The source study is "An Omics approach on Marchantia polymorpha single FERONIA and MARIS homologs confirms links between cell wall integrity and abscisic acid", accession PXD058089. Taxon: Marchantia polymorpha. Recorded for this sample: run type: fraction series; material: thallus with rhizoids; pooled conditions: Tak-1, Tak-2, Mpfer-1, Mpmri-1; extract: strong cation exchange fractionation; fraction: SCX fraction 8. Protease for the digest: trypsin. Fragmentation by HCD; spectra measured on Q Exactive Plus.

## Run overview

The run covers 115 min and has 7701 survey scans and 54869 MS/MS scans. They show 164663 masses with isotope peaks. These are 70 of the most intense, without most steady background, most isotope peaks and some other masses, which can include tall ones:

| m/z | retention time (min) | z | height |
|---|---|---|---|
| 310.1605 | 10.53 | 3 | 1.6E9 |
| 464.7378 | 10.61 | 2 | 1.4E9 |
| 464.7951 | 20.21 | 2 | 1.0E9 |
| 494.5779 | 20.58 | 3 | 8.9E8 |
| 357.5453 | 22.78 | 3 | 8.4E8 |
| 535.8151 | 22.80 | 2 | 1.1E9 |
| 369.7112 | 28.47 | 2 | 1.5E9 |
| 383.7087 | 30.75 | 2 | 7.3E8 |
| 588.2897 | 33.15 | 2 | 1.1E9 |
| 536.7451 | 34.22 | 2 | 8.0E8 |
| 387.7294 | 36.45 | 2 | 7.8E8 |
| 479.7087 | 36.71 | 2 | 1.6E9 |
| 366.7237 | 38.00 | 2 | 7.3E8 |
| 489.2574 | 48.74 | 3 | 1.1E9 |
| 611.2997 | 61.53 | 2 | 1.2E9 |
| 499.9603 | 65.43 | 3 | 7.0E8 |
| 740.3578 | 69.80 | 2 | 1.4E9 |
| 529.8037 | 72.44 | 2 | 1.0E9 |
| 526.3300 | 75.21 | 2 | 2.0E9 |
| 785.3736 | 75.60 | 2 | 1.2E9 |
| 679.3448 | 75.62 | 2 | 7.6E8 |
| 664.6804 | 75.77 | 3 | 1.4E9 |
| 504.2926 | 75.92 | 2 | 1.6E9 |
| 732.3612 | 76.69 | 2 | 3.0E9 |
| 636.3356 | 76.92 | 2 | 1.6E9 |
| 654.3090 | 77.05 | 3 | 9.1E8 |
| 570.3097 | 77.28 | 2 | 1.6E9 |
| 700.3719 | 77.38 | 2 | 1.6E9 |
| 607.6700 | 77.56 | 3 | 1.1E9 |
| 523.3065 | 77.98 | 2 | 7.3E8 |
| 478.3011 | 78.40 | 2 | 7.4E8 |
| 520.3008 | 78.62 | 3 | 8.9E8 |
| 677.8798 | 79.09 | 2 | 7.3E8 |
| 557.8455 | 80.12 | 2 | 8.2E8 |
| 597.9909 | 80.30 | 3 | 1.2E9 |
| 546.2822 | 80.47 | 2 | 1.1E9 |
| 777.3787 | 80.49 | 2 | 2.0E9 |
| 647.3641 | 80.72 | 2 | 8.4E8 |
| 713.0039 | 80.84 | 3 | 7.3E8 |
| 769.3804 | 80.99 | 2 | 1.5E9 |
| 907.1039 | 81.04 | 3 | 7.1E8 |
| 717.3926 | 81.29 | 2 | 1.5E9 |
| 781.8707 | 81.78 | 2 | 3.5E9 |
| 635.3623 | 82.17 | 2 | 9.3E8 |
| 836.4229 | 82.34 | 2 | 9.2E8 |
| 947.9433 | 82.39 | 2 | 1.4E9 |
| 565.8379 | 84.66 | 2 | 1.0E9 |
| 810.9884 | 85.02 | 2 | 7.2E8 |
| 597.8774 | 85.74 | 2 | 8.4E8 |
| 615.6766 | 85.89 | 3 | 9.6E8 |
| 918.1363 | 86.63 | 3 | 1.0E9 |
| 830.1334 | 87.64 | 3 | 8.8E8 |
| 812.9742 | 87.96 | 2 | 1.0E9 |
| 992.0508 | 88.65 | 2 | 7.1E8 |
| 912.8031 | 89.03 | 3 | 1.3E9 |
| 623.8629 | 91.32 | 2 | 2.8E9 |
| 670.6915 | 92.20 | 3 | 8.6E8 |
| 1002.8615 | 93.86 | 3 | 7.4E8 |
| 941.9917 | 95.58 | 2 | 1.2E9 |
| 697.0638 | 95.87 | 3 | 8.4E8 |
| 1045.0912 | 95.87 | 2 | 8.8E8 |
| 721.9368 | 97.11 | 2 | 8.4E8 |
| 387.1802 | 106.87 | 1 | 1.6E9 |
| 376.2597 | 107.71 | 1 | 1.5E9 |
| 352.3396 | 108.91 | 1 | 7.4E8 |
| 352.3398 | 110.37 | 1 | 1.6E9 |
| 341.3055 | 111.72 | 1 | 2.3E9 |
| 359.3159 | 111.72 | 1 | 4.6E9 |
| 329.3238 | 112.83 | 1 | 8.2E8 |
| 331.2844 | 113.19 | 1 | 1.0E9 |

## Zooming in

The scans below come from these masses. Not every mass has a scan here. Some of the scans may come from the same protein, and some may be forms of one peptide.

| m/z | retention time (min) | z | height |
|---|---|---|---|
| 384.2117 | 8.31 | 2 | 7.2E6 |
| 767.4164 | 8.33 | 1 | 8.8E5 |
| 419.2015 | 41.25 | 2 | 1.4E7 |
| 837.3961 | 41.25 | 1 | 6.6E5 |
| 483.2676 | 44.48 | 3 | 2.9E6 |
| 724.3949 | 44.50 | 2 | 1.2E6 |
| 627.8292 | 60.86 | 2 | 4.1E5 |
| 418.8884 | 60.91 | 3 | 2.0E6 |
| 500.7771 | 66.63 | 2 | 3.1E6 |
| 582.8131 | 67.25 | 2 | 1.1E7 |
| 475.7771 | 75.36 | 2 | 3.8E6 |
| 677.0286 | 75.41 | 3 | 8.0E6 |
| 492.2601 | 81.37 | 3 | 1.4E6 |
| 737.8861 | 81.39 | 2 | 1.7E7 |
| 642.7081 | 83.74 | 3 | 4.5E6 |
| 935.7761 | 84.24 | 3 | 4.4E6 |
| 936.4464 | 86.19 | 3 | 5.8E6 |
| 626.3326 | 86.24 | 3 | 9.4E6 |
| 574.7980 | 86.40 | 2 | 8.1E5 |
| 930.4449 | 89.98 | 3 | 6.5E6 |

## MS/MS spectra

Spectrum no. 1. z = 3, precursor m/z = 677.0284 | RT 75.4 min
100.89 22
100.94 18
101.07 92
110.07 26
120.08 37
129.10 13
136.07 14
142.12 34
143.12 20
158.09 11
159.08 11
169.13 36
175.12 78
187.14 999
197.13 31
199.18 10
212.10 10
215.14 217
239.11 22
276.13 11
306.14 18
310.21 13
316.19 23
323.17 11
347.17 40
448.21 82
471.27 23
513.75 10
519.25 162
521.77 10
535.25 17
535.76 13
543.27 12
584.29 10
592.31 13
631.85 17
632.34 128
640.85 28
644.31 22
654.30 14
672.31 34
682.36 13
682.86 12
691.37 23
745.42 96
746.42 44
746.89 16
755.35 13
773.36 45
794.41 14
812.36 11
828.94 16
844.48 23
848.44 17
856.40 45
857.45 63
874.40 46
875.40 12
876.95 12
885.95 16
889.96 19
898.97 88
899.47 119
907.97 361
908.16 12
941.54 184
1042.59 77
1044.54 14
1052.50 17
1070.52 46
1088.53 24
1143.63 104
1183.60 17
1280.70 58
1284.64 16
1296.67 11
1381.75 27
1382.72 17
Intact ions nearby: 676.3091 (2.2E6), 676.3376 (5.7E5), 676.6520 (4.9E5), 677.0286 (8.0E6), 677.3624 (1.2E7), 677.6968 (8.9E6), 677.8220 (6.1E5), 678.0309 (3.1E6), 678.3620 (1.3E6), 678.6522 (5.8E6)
Peak labels: 175.12 [y1]; 347.17 [y3]; 448.21 [y4]; 519.25 [y5]; 632.34 [y6]; 745.42 [y7]; 844.48 [y8]; 941.54 [y9]; 471.27 [y9 2+]; 1042.59 [y10]; 1143.63 [y11]; 1280.70 [y12]; 640.85 [y12 2+]; 1381.75 [y13]; 691.37 [y13 2+]; 828.94 [y15 2+]; 857.45 [y16 2+]; 907.97 [y17 2+]; 215.14 [b2]; 316.19 [b3]; 1088.53 [b10]; 158.09 [y1-NH3]; 631.85 [y12-H2O 2+]; 682.36 [y13-H2O 2+]; 682.86 [y13-NH3 2+]; 746.89 [y14-NH3 2+]; 848.44 [y16-H2O 2+]; 898.97 [y17-H2O 2+]; 899.47 [y17-NH3 2+]; 197.13 [b2-H2O]; 1070.52 [b10-H2O]; 535.76 [b10-H2O 2+]; 584.29 [b11-H2O 2+]; 187.14 [a2]; 159.08 [int TG]; 239.11 [int TH]; 276.13 [int FQ]; 306.14 [int TGF]; 310.21 [int PVL]; 101.07 [imm Q]; 110.07 [imm H]; 120.08 [imm F]
Putative peptide: TITGFQTHTTPVLLATGDR - near certain, 99%

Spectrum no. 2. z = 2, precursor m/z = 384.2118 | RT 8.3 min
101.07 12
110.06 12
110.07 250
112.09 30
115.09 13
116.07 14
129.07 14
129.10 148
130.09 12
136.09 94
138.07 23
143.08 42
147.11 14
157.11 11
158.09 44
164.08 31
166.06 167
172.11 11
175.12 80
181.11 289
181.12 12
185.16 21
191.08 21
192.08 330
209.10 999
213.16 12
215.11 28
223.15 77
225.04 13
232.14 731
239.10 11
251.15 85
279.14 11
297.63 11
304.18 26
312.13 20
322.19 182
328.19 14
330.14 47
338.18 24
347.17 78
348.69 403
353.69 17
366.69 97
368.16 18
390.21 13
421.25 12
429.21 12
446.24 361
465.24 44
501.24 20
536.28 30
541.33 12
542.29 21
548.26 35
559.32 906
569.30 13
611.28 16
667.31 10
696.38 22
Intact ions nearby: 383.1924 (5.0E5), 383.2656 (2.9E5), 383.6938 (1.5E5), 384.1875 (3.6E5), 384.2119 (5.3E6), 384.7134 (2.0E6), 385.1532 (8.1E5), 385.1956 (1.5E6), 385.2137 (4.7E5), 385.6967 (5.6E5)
Peak labels: 175.12 [y1]; 232.14 [y2]; 347.17 [y3]; 446.24 [y4]; 559.32 [y5]; 696.38 [y6]; 348.69 [y6 2+]; 209.10 [b2]; 322.19 [b3]; 421.25 [b4]; 536.28 [b5]; 157.11 [y1-H2O]; 158.09 [y1-NH3]; 215.11 [y2-NH3]; 330.14 [y3-NH3]; 429.21 [y4-NH3]; 542.29 [y5-NH3]; 304.18 [b3-H2O]; 181.11 [a2]; 185.16 [int LV-CO]; 213.16 [int LV]; 223.15 [int HL-CO]; 251.15 [int HL]; 328.19 [int LVD]; 465.24 [int HLVD]; 110.07 [imm H]; 112.09 [imm R-NH3]
Putative peptide: AHLVDGR - near certain, 99%

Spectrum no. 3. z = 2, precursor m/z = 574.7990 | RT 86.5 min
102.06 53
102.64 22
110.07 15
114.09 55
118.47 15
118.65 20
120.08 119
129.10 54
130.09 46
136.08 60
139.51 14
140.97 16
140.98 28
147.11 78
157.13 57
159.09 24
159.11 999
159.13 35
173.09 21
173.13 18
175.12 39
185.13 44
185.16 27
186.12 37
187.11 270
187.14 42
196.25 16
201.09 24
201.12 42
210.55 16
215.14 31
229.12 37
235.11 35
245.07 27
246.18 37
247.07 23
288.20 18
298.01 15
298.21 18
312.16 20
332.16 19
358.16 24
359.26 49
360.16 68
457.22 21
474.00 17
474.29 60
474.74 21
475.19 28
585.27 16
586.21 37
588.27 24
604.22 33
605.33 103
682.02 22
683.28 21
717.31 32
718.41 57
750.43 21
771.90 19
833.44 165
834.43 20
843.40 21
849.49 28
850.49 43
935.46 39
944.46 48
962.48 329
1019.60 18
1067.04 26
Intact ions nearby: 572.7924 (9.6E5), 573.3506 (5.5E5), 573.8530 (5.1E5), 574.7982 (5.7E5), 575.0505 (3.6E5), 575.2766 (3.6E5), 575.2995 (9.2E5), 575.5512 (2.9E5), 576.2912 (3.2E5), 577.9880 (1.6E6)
Peak labels: 147.11 [y1]; 246.18 [y2]; 359.26 [y3]; 474.29 [y4]; 605.33 [y5]; 718.41 [y6]; 833.44 [y7]; 962.48 [y8]; 187.11 [b2]; 129.10 [y1-H2O]; 130.09 [y1-NH3]; 159.11 [a2]; 201.12 [int VE-CO]; 229.12 [int VE]; 245.07 [int ED]; 247.07 [int MD]; 360.16 [int DLM]; 475.19 [int DLMD]; 102.06 [imm E]
Putative peptide: SVEDLMDLVK - near certain, 99%

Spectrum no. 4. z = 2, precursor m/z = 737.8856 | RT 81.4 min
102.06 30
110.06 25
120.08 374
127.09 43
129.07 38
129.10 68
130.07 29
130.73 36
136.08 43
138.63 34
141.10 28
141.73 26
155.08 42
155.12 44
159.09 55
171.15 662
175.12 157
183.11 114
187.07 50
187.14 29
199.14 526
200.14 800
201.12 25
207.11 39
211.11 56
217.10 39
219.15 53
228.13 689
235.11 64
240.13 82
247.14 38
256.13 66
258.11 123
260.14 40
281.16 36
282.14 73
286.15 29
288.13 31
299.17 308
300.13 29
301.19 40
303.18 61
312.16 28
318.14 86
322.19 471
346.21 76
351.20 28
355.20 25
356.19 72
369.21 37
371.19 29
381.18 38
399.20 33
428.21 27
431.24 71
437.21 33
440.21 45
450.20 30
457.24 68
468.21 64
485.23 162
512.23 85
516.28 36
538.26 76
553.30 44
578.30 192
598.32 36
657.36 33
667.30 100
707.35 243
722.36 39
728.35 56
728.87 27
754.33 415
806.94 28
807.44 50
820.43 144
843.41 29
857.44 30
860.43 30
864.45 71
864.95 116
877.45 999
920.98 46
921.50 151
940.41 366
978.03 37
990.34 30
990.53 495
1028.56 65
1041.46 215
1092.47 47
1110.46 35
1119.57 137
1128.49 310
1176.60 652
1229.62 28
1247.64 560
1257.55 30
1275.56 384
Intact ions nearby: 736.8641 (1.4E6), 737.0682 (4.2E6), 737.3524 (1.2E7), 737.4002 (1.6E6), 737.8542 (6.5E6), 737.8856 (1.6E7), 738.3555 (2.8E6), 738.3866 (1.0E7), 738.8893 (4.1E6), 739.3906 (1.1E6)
Peak labels: 175.12 [y1]; 303.18 [y2]; 431.24 [y3]; 578.30 [y4]; 707.35 [y5]; 820.43 [y6]; 877.45 [y7]; 990.53 [y8]; 1119.57 [y9]; 1176.60 [y10]; 1247.64 [y11]; 228.13 [b2]; 299.17 [b3]; 356.19 [b4]; 485.23 [b5]; 598.32 [b6]; 286.15 [y2-NH3]; 860.43 [y7-NH3]; 1229.62 [y11-H2O]; 211.11 [b2-NH3]; 281.16 [b3-H2O]; 282.14 [b3-NH3]; 468.21 [b5-NH3]; 200.14 [a2]; 457.24 [a5]; 129.07 [int AG]; 187.07 [int GE]; 258.11 [int AGE]; 371.19 [int LAGE]; 102.06 [imm E]; 120.08 [imm F]
Putative peptide: NLAGEIGLEFQQR - near certain, 99%
Apparently also in the isolation window: VVFSTWSETDFR, charge 2, m/z 737.35; its peaks: 199.14 [b2]; 322.19 [y2]; 346.21 [b3]; 437.21 [y3]; 538.26 [y4]; 667.30 [y5]; 754.33 [y6]; 940.41 [y7]; 1041.46 [y8]; 1128.49 [y9]; 1275.56 [y10]

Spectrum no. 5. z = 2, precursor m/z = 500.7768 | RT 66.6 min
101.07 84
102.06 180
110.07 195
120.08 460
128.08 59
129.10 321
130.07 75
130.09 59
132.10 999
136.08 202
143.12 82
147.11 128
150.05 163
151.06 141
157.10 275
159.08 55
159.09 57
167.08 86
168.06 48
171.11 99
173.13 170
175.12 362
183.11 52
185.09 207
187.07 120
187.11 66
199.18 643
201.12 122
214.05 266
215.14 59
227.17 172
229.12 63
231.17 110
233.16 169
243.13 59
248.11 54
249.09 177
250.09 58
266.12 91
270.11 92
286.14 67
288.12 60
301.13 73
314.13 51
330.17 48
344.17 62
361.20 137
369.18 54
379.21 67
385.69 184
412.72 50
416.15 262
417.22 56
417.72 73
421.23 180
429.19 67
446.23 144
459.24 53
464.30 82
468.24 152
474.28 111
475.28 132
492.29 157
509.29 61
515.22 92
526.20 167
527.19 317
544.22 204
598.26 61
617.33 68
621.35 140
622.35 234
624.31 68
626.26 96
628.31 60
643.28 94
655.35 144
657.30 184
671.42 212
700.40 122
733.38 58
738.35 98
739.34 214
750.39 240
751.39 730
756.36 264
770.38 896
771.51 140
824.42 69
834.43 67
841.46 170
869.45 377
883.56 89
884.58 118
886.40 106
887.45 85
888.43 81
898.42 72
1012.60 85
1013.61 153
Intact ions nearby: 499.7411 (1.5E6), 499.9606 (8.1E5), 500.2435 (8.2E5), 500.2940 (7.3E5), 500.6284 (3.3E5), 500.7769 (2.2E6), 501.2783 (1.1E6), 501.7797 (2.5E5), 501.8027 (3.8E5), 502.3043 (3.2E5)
Peak labels: 132.10 [y1]; 231.17 [y2]; 227.17 [b2]; 492.29 [b4]; 655.35 [b5]; 770.38 [b6]; 385.69 [b6 2+]; 869.45 [b7]; 628.31 [y5-H2O]; 756.36 [y6-H2O]; 474.28 [b4-H2O]; 199.18 [a2]; 464.30 [a4]; 841.46 [a7]; 379.21 [int LQH]; 416.15 [int HYD]; 429.19 [int QHY]; 515.22 [int HYDV]; 544.22 [int QHYD]; 101.07 [imm Q]; 110.07 [imm H]; 136.08 [imm Y]
Putative peptide: LLQHYDVI - near certain, 99%

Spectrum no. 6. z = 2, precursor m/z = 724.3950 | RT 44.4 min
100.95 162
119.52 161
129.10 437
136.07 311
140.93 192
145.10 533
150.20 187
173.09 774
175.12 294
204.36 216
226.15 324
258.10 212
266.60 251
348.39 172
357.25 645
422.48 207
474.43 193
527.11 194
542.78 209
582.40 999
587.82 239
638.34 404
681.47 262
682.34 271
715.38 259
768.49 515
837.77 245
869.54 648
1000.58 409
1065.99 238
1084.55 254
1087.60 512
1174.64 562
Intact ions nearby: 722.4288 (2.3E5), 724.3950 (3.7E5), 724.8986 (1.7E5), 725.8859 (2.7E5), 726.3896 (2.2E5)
Peak labels: 357.25 [y3]; 582.40 [y5]; 681.47 [y6]; 768.49 [y7]; 869.54 [y8]; 1000.58 [y9]; 1087.60 [y10]; 1174.64 [y11]; 587.82 [y11 2+]; 638.34 [y12 2+]; 173.09 [b2]; 129.10 [y1-H2O]; 145.10 [a2]; 715.38 [prec-H2O 2+]; 226.15 [int PK]
Putative peptide: TATSSMTSVPKPLK - near certain, 99%

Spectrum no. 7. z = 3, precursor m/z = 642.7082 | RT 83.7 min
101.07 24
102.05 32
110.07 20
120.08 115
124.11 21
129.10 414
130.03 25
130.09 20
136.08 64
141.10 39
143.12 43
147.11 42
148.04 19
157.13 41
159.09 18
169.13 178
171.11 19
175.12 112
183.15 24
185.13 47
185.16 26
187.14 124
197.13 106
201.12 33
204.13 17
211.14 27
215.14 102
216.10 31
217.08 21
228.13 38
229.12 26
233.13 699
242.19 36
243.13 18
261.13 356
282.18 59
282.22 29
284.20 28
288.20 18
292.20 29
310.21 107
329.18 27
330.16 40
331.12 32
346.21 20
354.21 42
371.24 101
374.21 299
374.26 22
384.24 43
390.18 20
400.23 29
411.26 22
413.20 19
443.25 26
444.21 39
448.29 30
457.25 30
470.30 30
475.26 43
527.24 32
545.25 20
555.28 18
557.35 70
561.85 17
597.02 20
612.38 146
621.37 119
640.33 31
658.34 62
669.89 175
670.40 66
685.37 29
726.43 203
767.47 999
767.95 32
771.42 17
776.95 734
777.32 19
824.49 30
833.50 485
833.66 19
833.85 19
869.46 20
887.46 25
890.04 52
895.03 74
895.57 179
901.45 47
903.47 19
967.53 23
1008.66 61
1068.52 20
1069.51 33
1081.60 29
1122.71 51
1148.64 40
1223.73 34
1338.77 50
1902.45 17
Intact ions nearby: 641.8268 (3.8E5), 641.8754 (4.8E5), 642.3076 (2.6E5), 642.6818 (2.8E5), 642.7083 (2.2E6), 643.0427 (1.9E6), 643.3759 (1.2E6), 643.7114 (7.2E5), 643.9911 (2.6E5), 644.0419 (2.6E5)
Peak labels: 175.12 [y1]; 371.24 [y3]; 470.30 [y4]; 767.47 [y7]; 384.24 [y7 2+]; 895.57 [y8]; 448.29 [y8 2+]; 1008.66 [y9]; 1122.71 [y10]; 561.85 [y10 2+]; 1223.73 [y11]; 612.38 [y11 2+]; 1338.77 [y12]; 669.89 [y12 2+]; 726.43 [y13 2+]; 776.95 [y14 2+]; 833.50 [y15 2+]; 890.04 [y16 2+]; 261.13 [b2]; 374.21 [b3]; 475.26 [b4]; 354.21 [y3-NH3]; 767.95 [y14-H2O 2+]; 824.49 [y15-H2O 2+]; 197.13 [b2-CH4SO]; 310.21 [b3-CH4SO]; 411.26 [b4-CH4SO]; 457.25 [b4-H2O]; 233.13 [a2]; 346.21 [a3]; 621.37 [prec-CH4SO 3+]; 183.15 [int PL-CO]; 187.14 [int IT-CO]; 201.12 [int LS]; 211.14 [int PL]; 215.14 [int IT]; 216.10 [int TN]; 217.08 [int DT]; 228.13 [int NL]; 229.12 [int LD]; 242.19 [int LK]; 329.18 [int TNL]; 330.16 [int TLD]; 331.12 [int DTN]; 443.25 [int ITLD]; 444.21 [int LDTN]
Putative peptide: M(ox)LITLDTNLKPLSVPVR - near certain, 99%

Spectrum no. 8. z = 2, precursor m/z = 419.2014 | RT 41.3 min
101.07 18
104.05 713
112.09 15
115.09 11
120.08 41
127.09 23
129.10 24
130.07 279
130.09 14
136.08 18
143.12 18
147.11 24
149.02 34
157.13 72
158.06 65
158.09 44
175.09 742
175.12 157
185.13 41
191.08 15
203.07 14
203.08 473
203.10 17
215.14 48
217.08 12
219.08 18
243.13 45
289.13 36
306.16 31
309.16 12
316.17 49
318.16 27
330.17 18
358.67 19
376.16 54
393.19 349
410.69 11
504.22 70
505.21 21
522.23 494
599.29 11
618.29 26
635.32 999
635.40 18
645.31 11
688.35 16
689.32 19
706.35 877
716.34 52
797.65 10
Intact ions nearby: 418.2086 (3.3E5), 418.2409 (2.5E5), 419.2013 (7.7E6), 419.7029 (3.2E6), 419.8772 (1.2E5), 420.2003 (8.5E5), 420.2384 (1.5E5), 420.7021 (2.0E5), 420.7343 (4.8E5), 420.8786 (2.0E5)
Peak labels: 175.12 [y1]; 306.16 [y2]; 393.19 [y3]; 522.23 [y4]; 635.32 [y5]; 318.16 [y5 2+]; 706.35 [y6]; 203.08 [b2]; 316.17 [b3]; 158.09 [y1-NH3]; 289.13 [y2-NH3]; 376.16 [y3-NH3]; 504.22 [y4-H2O]; 505.21 [y4-NH3]; 618.29 [y5-NH3]; 309.16 [y5-H2O 2+]; 688.35 [y6-H2O]; 689.32 [y6-NH3]; 175.09 [a2]; 410.69 [prec-NH3 2+]; 157.13 [int AL-CO]; 185.13 [int AL]; 191.08 [int SM-CO]; 215.14 [int LE-CO]; 217.08 [int ES]; 219.08 [int SM]; 243.13 [int LE]; 330.17 [int LES]; 104.05 [imm M]; 112.09 [imm R-NH3]
Putative peptide: MALESMR - near certain, 99%

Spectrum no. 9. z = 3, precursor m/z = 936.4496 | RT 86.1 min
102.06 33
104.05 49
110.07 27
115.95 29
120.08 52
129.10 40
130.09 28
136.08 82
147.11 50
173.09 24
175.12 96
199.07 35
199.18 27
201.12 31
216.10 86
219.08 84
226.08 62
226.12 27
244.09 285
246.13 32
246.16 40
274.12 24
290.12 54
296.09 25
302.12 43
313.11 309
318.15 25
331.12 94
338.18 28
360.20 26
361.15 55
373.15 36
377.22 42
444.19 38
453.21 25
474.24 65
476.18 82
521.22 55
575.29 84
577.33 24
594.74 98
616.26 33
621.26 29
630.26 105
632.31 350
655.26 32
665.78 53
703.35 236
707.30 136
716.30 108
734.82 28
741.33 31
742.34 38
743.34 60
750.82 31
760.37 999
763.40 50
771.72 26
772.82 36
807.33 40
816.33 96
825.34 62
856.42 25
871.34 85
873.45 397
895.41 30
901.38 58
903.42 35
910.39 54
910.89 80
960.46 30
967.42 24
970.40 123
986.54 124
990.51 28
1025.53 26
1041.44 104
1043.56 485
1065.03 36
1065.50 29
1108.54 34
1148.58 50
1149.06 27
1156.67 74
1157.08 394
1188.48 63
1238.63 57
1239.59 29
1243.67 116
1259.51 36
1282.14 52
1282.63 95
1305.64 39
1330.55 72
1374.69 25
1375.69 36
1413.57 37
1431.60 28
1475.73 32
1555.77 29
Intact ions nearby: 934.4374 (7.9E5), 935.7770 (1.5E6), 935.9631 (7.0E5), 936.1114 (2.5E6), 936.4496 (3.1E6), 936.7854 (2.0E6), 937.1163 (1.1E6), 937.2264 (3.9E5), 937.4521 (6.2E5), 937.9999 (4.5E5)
Peak labels: 175.12 [y1]; 246.16 [y2]; 360.20 [y3]; 474.24 [y4]; 575.29 [y5]; 632.31 [y6]; 703.35 [y7]; 760.37 [y8]; 873.45 [y9]; 986.54 [y10]; 1043.56 [y11]; 1243.67 [y13]; 201.12 [b2]; 338.18 [b3]; 453.21 [b4]; 655.26 [b6]; 871.34 [b8]; 970.40 [b9]; 1041.44 [b10]; 521.22 [b10 2+]; 1188.48 [b11]; 594.74 [b11 2+]; 1259.51 [b12]; 630.26 [b12 2+]; 1330.55 [b13]; 665.78 [b13 2+]; 1431.60 [b14]; 716.30 [b14 2+]; 825.34 [b16 2+]; 910.39 [b18 2+]; 743.34 [y8-NH3]; 856.42 [y9-NH3]; 621.26 [b12-H2O 2+]; 707.30 [b14-H2O 2+]; 772.82 [b15-H2O 2+]; 816.33 [b16-H2O 2+]; 901.38 [b18-H2O 2+]; 173.09 [int AT]; 216.10 [int TN]; 219.08 [int AM(ox)]; 290.12 [int AM(ox)A]; 318.15 [int VAM(ox)]; 361.15 [int AM(ox)AA]; 102.06 [imm E]; 104.05 [imm M]; 110.07 [imm H]; 910.89 [b18 2+ isotope]
Putative peptide: LSHDSDSEVAM(ox)AATMSLGLIGAGTNNAR picked at isotope +2 - near certain, 99%

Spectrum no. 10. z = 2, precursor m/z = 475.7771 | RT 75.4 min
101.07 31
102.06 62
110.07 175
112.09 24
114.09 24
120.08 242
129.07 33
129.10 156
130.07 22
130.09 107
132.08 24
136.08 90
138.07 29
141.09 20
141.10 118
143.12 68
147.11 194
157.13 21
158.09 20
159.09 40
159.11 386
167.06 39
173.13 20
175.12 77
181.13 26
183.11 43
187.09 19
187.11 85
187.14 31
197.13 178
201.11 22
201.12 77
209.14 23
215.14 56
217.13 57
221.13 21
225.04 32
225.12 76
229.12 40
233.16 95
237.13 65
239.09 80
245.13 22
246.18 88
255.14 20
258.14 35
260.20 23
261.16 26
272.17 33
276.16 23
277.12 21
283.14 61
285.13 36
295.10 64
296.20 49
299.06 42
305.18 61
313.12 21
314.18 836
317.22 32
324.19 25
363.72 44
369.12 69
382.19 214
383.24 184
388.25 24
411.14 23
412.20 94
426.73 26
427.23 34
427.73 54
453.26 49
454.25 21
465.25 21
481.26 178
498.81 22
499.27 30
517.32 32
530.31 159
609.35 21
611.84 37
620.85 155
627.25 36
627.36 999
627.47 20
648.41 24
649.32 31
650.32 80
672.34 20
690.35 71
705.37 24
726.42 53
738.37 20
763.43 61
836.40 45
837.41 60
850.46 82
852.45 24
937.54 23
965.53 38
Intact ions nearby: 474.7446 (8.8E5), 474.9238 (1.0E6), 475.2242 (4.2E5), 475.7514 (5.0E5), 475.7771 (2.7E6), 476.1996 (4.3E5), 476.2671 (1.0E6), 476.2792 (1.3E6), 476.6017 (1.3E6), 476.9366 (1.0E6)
Peak labels: 147.11 [y1]; 246.18 [y2]; 383.24 [y3]; 530.31 [y4]; 627.36 [y5]; 314.18 [y5 2+]; 726.42 [y6]; 363.72 [y6 2+]; 225.12 [b2]; 324.19 [b3]; 705.37 [b6]; 129.10 [y1-H2O]; 130.09 [y1-NH3]; 197.13 [a2]; 296.20 [a3]; 209.14 [int HV-CO]; 217.13 [int PF-CO]; 237.13 [int HV]; 245.13 [int PF]; 285.13 [int FH]; 382.19 [int PFH]; 481.26 [int VPFH]; 101.07 [imm Q]; 110.07 [imm H]; 120.08 [imm F]
Putative peptide: (pyro)-QIVPFHVK - near certain, 99%

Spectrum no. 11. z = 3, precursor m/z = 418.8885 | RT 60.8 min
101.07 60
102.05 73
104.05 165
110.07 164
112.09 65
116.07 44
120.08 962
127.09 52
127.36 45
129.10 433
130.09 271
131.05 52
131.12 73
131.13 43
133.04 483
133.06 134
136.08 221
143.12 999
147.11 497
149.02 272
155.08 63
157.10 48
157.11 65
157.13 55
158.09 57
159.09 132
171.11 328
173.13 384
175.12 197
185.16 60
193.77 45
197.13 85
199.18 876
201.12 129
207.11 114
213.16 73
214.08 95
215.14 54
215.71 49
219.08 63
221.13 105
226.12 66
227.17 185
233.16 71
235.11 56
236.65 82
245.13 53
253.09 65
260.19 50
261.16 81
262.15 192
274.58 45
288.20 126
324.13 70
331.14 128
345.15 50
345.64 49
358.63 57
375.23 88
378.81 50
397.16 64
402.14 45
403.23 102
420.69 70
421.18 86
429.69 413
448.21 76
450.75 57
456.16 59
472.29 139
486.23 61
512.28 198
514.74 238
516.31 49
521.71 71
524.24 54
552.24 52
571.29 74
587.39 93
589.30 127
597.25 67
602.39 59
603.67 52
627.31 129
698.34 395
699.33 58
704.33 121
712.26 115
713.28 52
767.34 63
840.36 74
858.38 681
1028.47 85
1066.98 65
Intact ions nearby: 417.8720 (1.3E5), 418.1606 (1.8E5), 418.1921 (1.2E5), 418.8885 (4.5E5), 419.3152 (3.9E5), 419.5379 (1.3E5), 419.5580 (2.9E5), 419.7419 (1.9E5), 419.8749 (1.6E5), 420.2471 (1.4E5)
Peak labels: 147.11 [y1]; 375.23 [y3]; 512.28 [y4]; 627.31 [y5]; 698.34 [y6]; 858.38 [y7]; 429.69 [y7 2+]; 486.23 [y8 2+]; 1028.47 [y9]; 514.74 [y9 2+]; 571.29 [y10 2+]; 227.17 [b2]; 129.10 [y1-H2O]; 130.09 [y1-NH3]; 840.36 [y7-H2O]; 420.69 [y7-H2O 2+]; 421.18 [y7-NH3 2+]; 199.18 [a2]; 324.13 [int ADH]; 331.14 [int GLC(cam)]; 110.07 [imm H]; 133.04 [imm C(cam)]
Putative peptide: LLGLC(cam)ADHLDK - near certain, 99%

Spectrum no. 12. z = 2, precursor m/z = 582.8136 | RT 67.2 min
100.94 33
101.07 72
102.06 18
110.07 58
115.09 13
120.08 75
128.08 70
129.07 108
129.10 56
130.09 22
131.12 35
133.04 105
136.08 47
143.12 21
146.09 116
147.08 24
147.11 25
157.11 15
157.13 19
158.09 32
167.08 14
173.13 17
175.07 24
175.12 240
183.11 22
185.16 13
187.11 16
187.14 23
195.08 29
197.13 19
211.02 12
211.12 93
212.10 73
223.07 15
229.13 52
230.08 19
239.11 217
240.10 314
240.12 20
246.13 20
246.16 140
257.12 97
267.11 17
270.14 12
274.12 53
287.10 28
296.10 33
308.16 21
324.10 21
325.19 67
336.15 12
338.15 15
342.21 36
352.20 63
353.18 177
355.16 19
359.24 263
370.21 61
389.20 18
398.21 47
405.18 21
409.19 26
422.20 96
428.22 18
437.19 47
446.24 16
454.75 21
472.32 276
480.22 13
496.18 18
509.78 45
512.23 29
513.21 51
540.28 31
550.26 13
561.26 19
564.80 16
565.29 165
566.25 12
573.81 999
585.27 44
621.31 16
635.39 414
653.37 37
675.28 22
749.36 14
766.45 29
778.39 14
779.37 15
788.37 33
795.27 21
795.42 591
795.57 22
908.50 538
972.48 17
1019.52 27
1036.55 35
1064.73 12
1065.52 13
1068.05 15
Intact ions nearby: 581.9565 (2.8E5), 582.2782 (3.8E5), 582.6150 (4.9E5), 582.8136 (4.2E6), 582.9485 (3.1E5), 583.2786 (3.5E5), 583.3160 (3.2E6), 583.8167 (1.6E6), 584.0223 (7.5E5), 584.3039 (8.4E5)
Peak labels: 175.12 [y1]; 246.16 [y2]; 359.24 [y3]; 472.32 [y4]; 635.39 [y5]; 795.42 [y6]; 398.21 [y6 2+]; 908.50 [y7]; 454.75 [y7 2+]; 1036.55 [y8]; 257.12 [b2]; 370.21 [b3]; 157.11 [y1-H2O]; 158.09 [y1-NH3]; 778.39 [y6-NH3]; 446.24 [y7-NH3 2+]; 1019.52 [y8-NH3]; 239.11 [b2-H2O]; 240.10 [b2-NH3]; 352.20 [b3-H2O]; 353.18 [b3-NH3]; 512.23 [b4-H2O]; 513.21 [b4-NH3]; 788.37 [b6-H2O]; 101.07 [a1]; 229.13 [a2]; 342.21 [a3]; 573.81 [prec-H2O 2+]; 246.13 [int LC(cam)-CO]; 274.12 [int LC(cam)]; 296.10 [int C(cam)Y-CO]; 324.10 [int C(cam)Y]; 437.19 [int LC(cam)Y]; 133.04 [imm C(cam)]; 136.08 [imm Y]
Putative peptide: QQLC(cam)YILAR - near certain, 99%

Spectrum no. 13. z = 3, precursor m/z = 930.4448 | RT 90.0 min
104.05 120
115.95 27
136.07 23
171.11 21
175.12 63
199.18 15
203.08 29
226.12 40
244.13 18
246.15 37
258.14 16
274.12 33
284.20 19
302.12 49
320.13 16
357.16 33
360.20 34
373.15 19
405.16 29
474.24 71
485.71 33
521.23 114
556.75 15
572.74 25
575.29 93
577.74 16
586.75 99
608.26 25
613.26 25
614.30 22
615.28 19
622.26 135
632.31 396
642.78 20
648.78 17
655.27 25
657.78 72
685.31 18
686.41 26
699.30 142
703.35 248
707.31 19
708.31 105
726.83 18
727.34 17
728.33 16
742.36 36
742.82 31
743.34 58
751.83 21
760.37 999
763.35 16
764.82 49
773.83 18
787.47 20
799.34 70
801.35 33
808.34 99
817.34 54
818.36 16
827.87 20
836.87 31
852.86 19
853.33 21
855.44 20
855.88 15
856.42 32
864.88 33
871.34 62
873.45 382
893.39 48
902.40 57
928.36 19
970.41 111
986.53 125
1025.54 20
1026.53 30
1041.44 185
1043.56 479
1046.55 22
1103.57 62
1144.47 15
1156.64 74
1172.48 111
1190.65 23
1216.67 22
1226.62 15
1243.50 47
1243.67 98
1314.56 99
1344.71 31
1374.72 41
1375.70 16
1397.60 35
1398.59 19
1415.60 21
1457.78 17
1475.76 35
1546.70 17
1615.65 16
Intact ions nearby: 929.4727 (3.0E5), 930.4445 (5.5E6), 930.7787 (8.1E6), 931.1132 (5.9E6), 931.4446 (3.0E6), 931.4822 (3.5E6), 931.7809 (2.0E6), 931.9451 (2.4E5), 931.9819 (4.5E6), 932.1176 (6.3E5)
Peak labels: 175.12 [y1]; 246.15 [y2]; 360.20 [y3]; 474.24 [y4]; 575.29 [y5]; 632.31 [y6]; 703.35 [y7]; 760.37 [y8]; 873.45 [y9]; 986.53 [y10]; 1043.56 [y11]; 1156.64 [y12]; 1243.67 [y13]; 1374.72 [y14]; 1475.76 [y15]; 655.27 [b6]; 871.34 [b8]; 970.41 [b9]; 485.71 [b9 2+]; 1041.44 [b10]; 521.23 [b10 2+]; 1172.48 [b11]; 586.75 [b11 2+]; 622.26 [b12 2+]; 1314.56 [b13]; 657.78 [b13 2+]; 1415.60 [b14]; 708.31 [b14 2+]; 773.83 [b15 2+]; 817.34 [b16 2+]; 902.40 [b18 2+]; 614.30 [y6-H2O]; 615.28 [y6-NH3]; 742.36 [y8-H2O]; 743.34 [y8-NH3]; 855.44 [y9-H2O]; 1025.54 [y11-H2O]; 1026.53 [y11-NH3]; 853.33 [b8-H2O]; 577.74 [b11-H2O 2+]; 613.26 [b12-H2O 2+]; 648.78 [b13-H2O 2+]; 1397.60 [b14-H2O]; 699.30 [b14-H2O 2+]; 764.82 [b15-H2O 2+]; 808.34 [b16-H2O 2+]; 864.88 [b17-H2O 2+]; 893.39 [b18-H2O 2+]; 171.11 [int VA]; 203.08 [int AM]; 226.12 [int AAT-H2O]; 244.13 [int AAT]; 258.14 [int SLG]; 274.12 [int AMA]; 284.20 [int LGL]; 302.12 [int TMS-H2O]; 320.13 [int TMS]; 104.05 [imm M]
Putative peptide: LSHDSDSEVAMAATMSLGLIGAGTNNAR - near certain, 99%

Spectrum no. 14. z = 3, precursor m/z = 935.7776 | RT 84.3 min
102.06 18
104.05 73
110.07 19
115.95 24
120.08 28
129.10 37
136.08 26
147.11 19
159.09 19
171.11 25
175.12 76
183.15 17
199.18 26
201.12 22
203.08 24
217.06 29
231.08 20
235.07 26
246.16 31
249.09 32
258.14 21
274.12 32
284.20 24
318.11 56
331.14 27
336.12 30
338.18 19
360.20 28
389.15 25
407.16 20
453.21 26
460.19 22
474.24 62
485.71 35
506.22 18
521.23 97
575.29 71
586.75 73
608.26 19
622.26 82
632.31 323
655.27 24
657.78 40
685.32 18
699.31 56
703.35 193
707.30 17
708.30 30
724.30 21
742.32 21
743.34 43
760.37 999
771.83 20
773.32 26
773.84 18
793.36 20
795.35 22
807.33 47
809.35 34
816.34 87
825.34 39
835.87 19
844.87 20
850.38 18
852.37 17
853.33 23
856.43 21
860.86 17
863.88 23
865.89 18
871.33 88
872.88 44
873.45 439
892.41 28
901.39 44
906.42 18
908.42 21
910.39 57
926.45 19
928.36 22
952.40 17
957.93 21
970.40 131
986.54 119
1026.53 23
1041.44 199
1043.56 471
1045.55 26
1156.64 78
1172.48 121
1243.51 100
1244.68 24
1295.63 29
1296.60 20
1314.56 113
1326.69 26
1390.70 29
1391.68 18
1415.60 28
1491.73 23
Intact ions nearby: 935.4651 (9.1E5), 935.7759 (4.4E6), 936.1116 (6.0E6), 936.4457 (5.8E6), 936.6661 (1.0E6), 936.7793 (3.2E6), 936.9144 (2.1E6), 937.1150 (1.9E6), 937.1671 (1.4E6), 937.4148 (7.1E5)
Against scan 13, this peptide measures about 16.00 Da heavier. Shared peaks include that scan's y5, y6, y7, y8, y9, y10, y11 and y12. Moved by the same mass, divided by the ion's charge: that scan's b16 2+ to 825.34, b18 2+ to 910.39, y14 to 1390.70, y15 to 1491.73.
Peak labels: 175.12 [y1]; 246.16 [y2]; 360.20 [y3]; 474.24 [y4]; 575.29 [y5]; 632.31 [y6]; 703.35 [y7]; 760.37 [y8]; 873.45 [y9]; 986.54 [y10]; 1043.56 [y11]; 1156.64 [y12]; 1390.70 [y14]; 1491.73 [y15]; 201.12 [b2]; 338.18 [b3]; 453.21 [b4]; 655.27 [b6]; 871.33 [b8]; 970.40 [b9]; 485.71 [b9 2+]; 1041.44 [b10]; 521.23 [b10 2+]; 1172.48 [b11]; 586.75 [b11 2+]; 1243.51 [b12]; 622.26 [b12 2+]; 1314.56 [b13]; 657.78 [b13 2+]; 1415.60 [b14]; 708.30 [b14 2+]; 825.34 [b16 2+]; 910.39 [b18 2+]; 743.34 [y8-NH3]; 856.43 [y9-NH3]; 1026.53 [y11-NH3]; 853.33 [b8-H2O]; 952.40 [b9-H2O]; 699.31 [b14-H2O 2+]; 816.34 [b16-H2O 2+]; 872.88 [b17-H2O 2+]; 901.39 [b18-H2O 2+]; 957.93 [b19-H2O 2+]; 171.11 [int VA]; 203.08 [int AM]; 217.06 [int M(ox)S-H2O]; 231.08 [int TM(ox)-H2O]; 235.07 [int M(ox)S]; 249.09 [int TM(ox)]; 258.14 [int SLG]; 274.12 [int AMA]; 284.20 [int LGL]; 318.11 [int TM(ox)S-H2O]; 336.12 [int TM(ox)S]; 407.16 [int ATM(ox)S]; 102.06 [imm E]; 104.05 [imm M]; 110.07 [imm H]
Putative peptide: LSHDSDSEVAMAATM(ox)SLGLIGAGTNNAR - near certain, 99%

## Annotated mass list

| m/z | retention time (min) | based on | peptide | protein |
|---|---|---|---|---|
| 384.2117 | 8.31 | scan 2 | AHLVDGR | 26S proteasome non-ATPase regulatory subunit 2 homolog (A0AAF6BFT4) |
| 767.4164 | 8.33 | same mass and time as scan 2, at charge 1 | AHLVDGR | 26S proteasome non-ATPase regulatory subunit 2 homolog (A0AAF6BFT4) |
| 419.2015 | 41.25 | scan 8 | MALESMR | 26S proteasome non-ATPase regulatory subunit 2 homolog (A0AAF6BFT4) |
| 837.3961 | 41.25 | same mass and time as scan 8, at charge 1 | MALESMR | 26S proteasome non-ATPase regulatory subunit 2 homolog (A0AAF6BFT4) |
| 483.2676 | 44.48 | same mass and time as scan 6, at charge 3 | TATSSMTSVPKPLK | 26S proteasome non-ATPase regulatory subunit 2 homolog (A0AAF6BFT4) |
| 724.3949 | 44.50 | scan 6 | TATSSMTSVPKPLK | 26S proteasome non-ATPase regulatory subunit 2 homolog (A0AAF6BFT4) |
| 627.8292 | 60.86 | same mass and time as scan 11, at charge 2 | LLGLC(cam)ADHLDK | 26S proteasome non-ATPase regulatory subunit 2 homolog (A0AAF6BFT4) |
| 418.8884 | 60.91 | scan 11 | LLGLC(cam)ADHLDK | 26S proteasome non-ATPase regulatory subunit 2 homolog (A0AAF6BFT4) |
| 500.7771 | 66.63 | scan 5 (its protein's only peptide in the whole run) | LLQHYDVI | Amine oxidase domain-containing protein (A0AAF6AK15) (rests on one peptide) |
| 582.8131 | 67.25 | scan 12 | QQLC(cam)YILAR | 26S proteasome non-ATPase regulatory subunit 2 homolog (A0AAF6BFT4) |
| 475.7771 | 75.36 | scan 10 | (pyro)-QIVPFHVK | 26S proteasome non-ATPase regulatory subunit 2 homolog (A0AAF6BFT4) |
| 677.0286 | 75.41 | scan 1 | TITGFQTHTTPVLLATGDR | 26S proteasome non-ATPase regulatory subunit 2 homolog (A0AAF6BFT4) |
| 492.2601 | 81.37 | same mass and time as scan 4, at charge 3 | NLAGEIGLEFQQR | 26S proteasome non-ATPase regulatory subunit 2 homolog (A0AAF6BFT4) |
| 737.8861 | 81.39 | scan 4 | NLAGEIGLEFQQR | 26S proteasome non-ATPase regulatory subunit 2 homolog (A0AAF6BFT4) |
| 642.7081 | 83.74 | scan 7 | M(ox)LITLDTNLKPLSVPVR | 26S proteasome non-ATPase regulatory subunit 2 homolog (A0AAF6BFT4) |
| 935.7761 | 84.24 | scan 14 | LSHDSDSEVAMAATM(ox)SLGLIGAGTNNAR | 26S proteasome non-ATPase regulatory subunit 2 homolog (A0AAF6BFT4) |
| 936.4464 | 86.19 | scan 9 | LSHDSDSEVAM(ox)AATMSLGLIGAGTNNAR picked at isotope +2 | 26S proteasome non-ATPase regulatory subunit 2 homolog (A0AAF6BFT4) |
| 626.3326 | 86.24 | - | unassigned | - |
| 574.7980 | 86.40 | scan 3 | SVEDLMDLVK | 26S proteasome non-ATPase regulatory subunit 2 homolog (A0AAF6BFT4) |
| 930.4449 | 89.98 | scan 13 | LSHDSDSEVAMAATMSLGLIGAGTNNAR | 26S proteasome non-ATPase regulatory subunit 2 homolog (A0AAF6BFT4) |

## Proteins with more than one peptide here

- Scans 1, 2, 3, 4, 6, 7, 8, 9, 10, 11, 12, 13 and 14: 11 peptides of 26S proteasome non-ATPase regulatory subunit 2 homolog (Mp_5g07110, A0AAF6BFT4). These scans cover residues 74-80, 85-98, 164-176, 182-199, 294-302, 357-363, 626-636, 704-731, 820-836 and 852-870 of its 904 residues.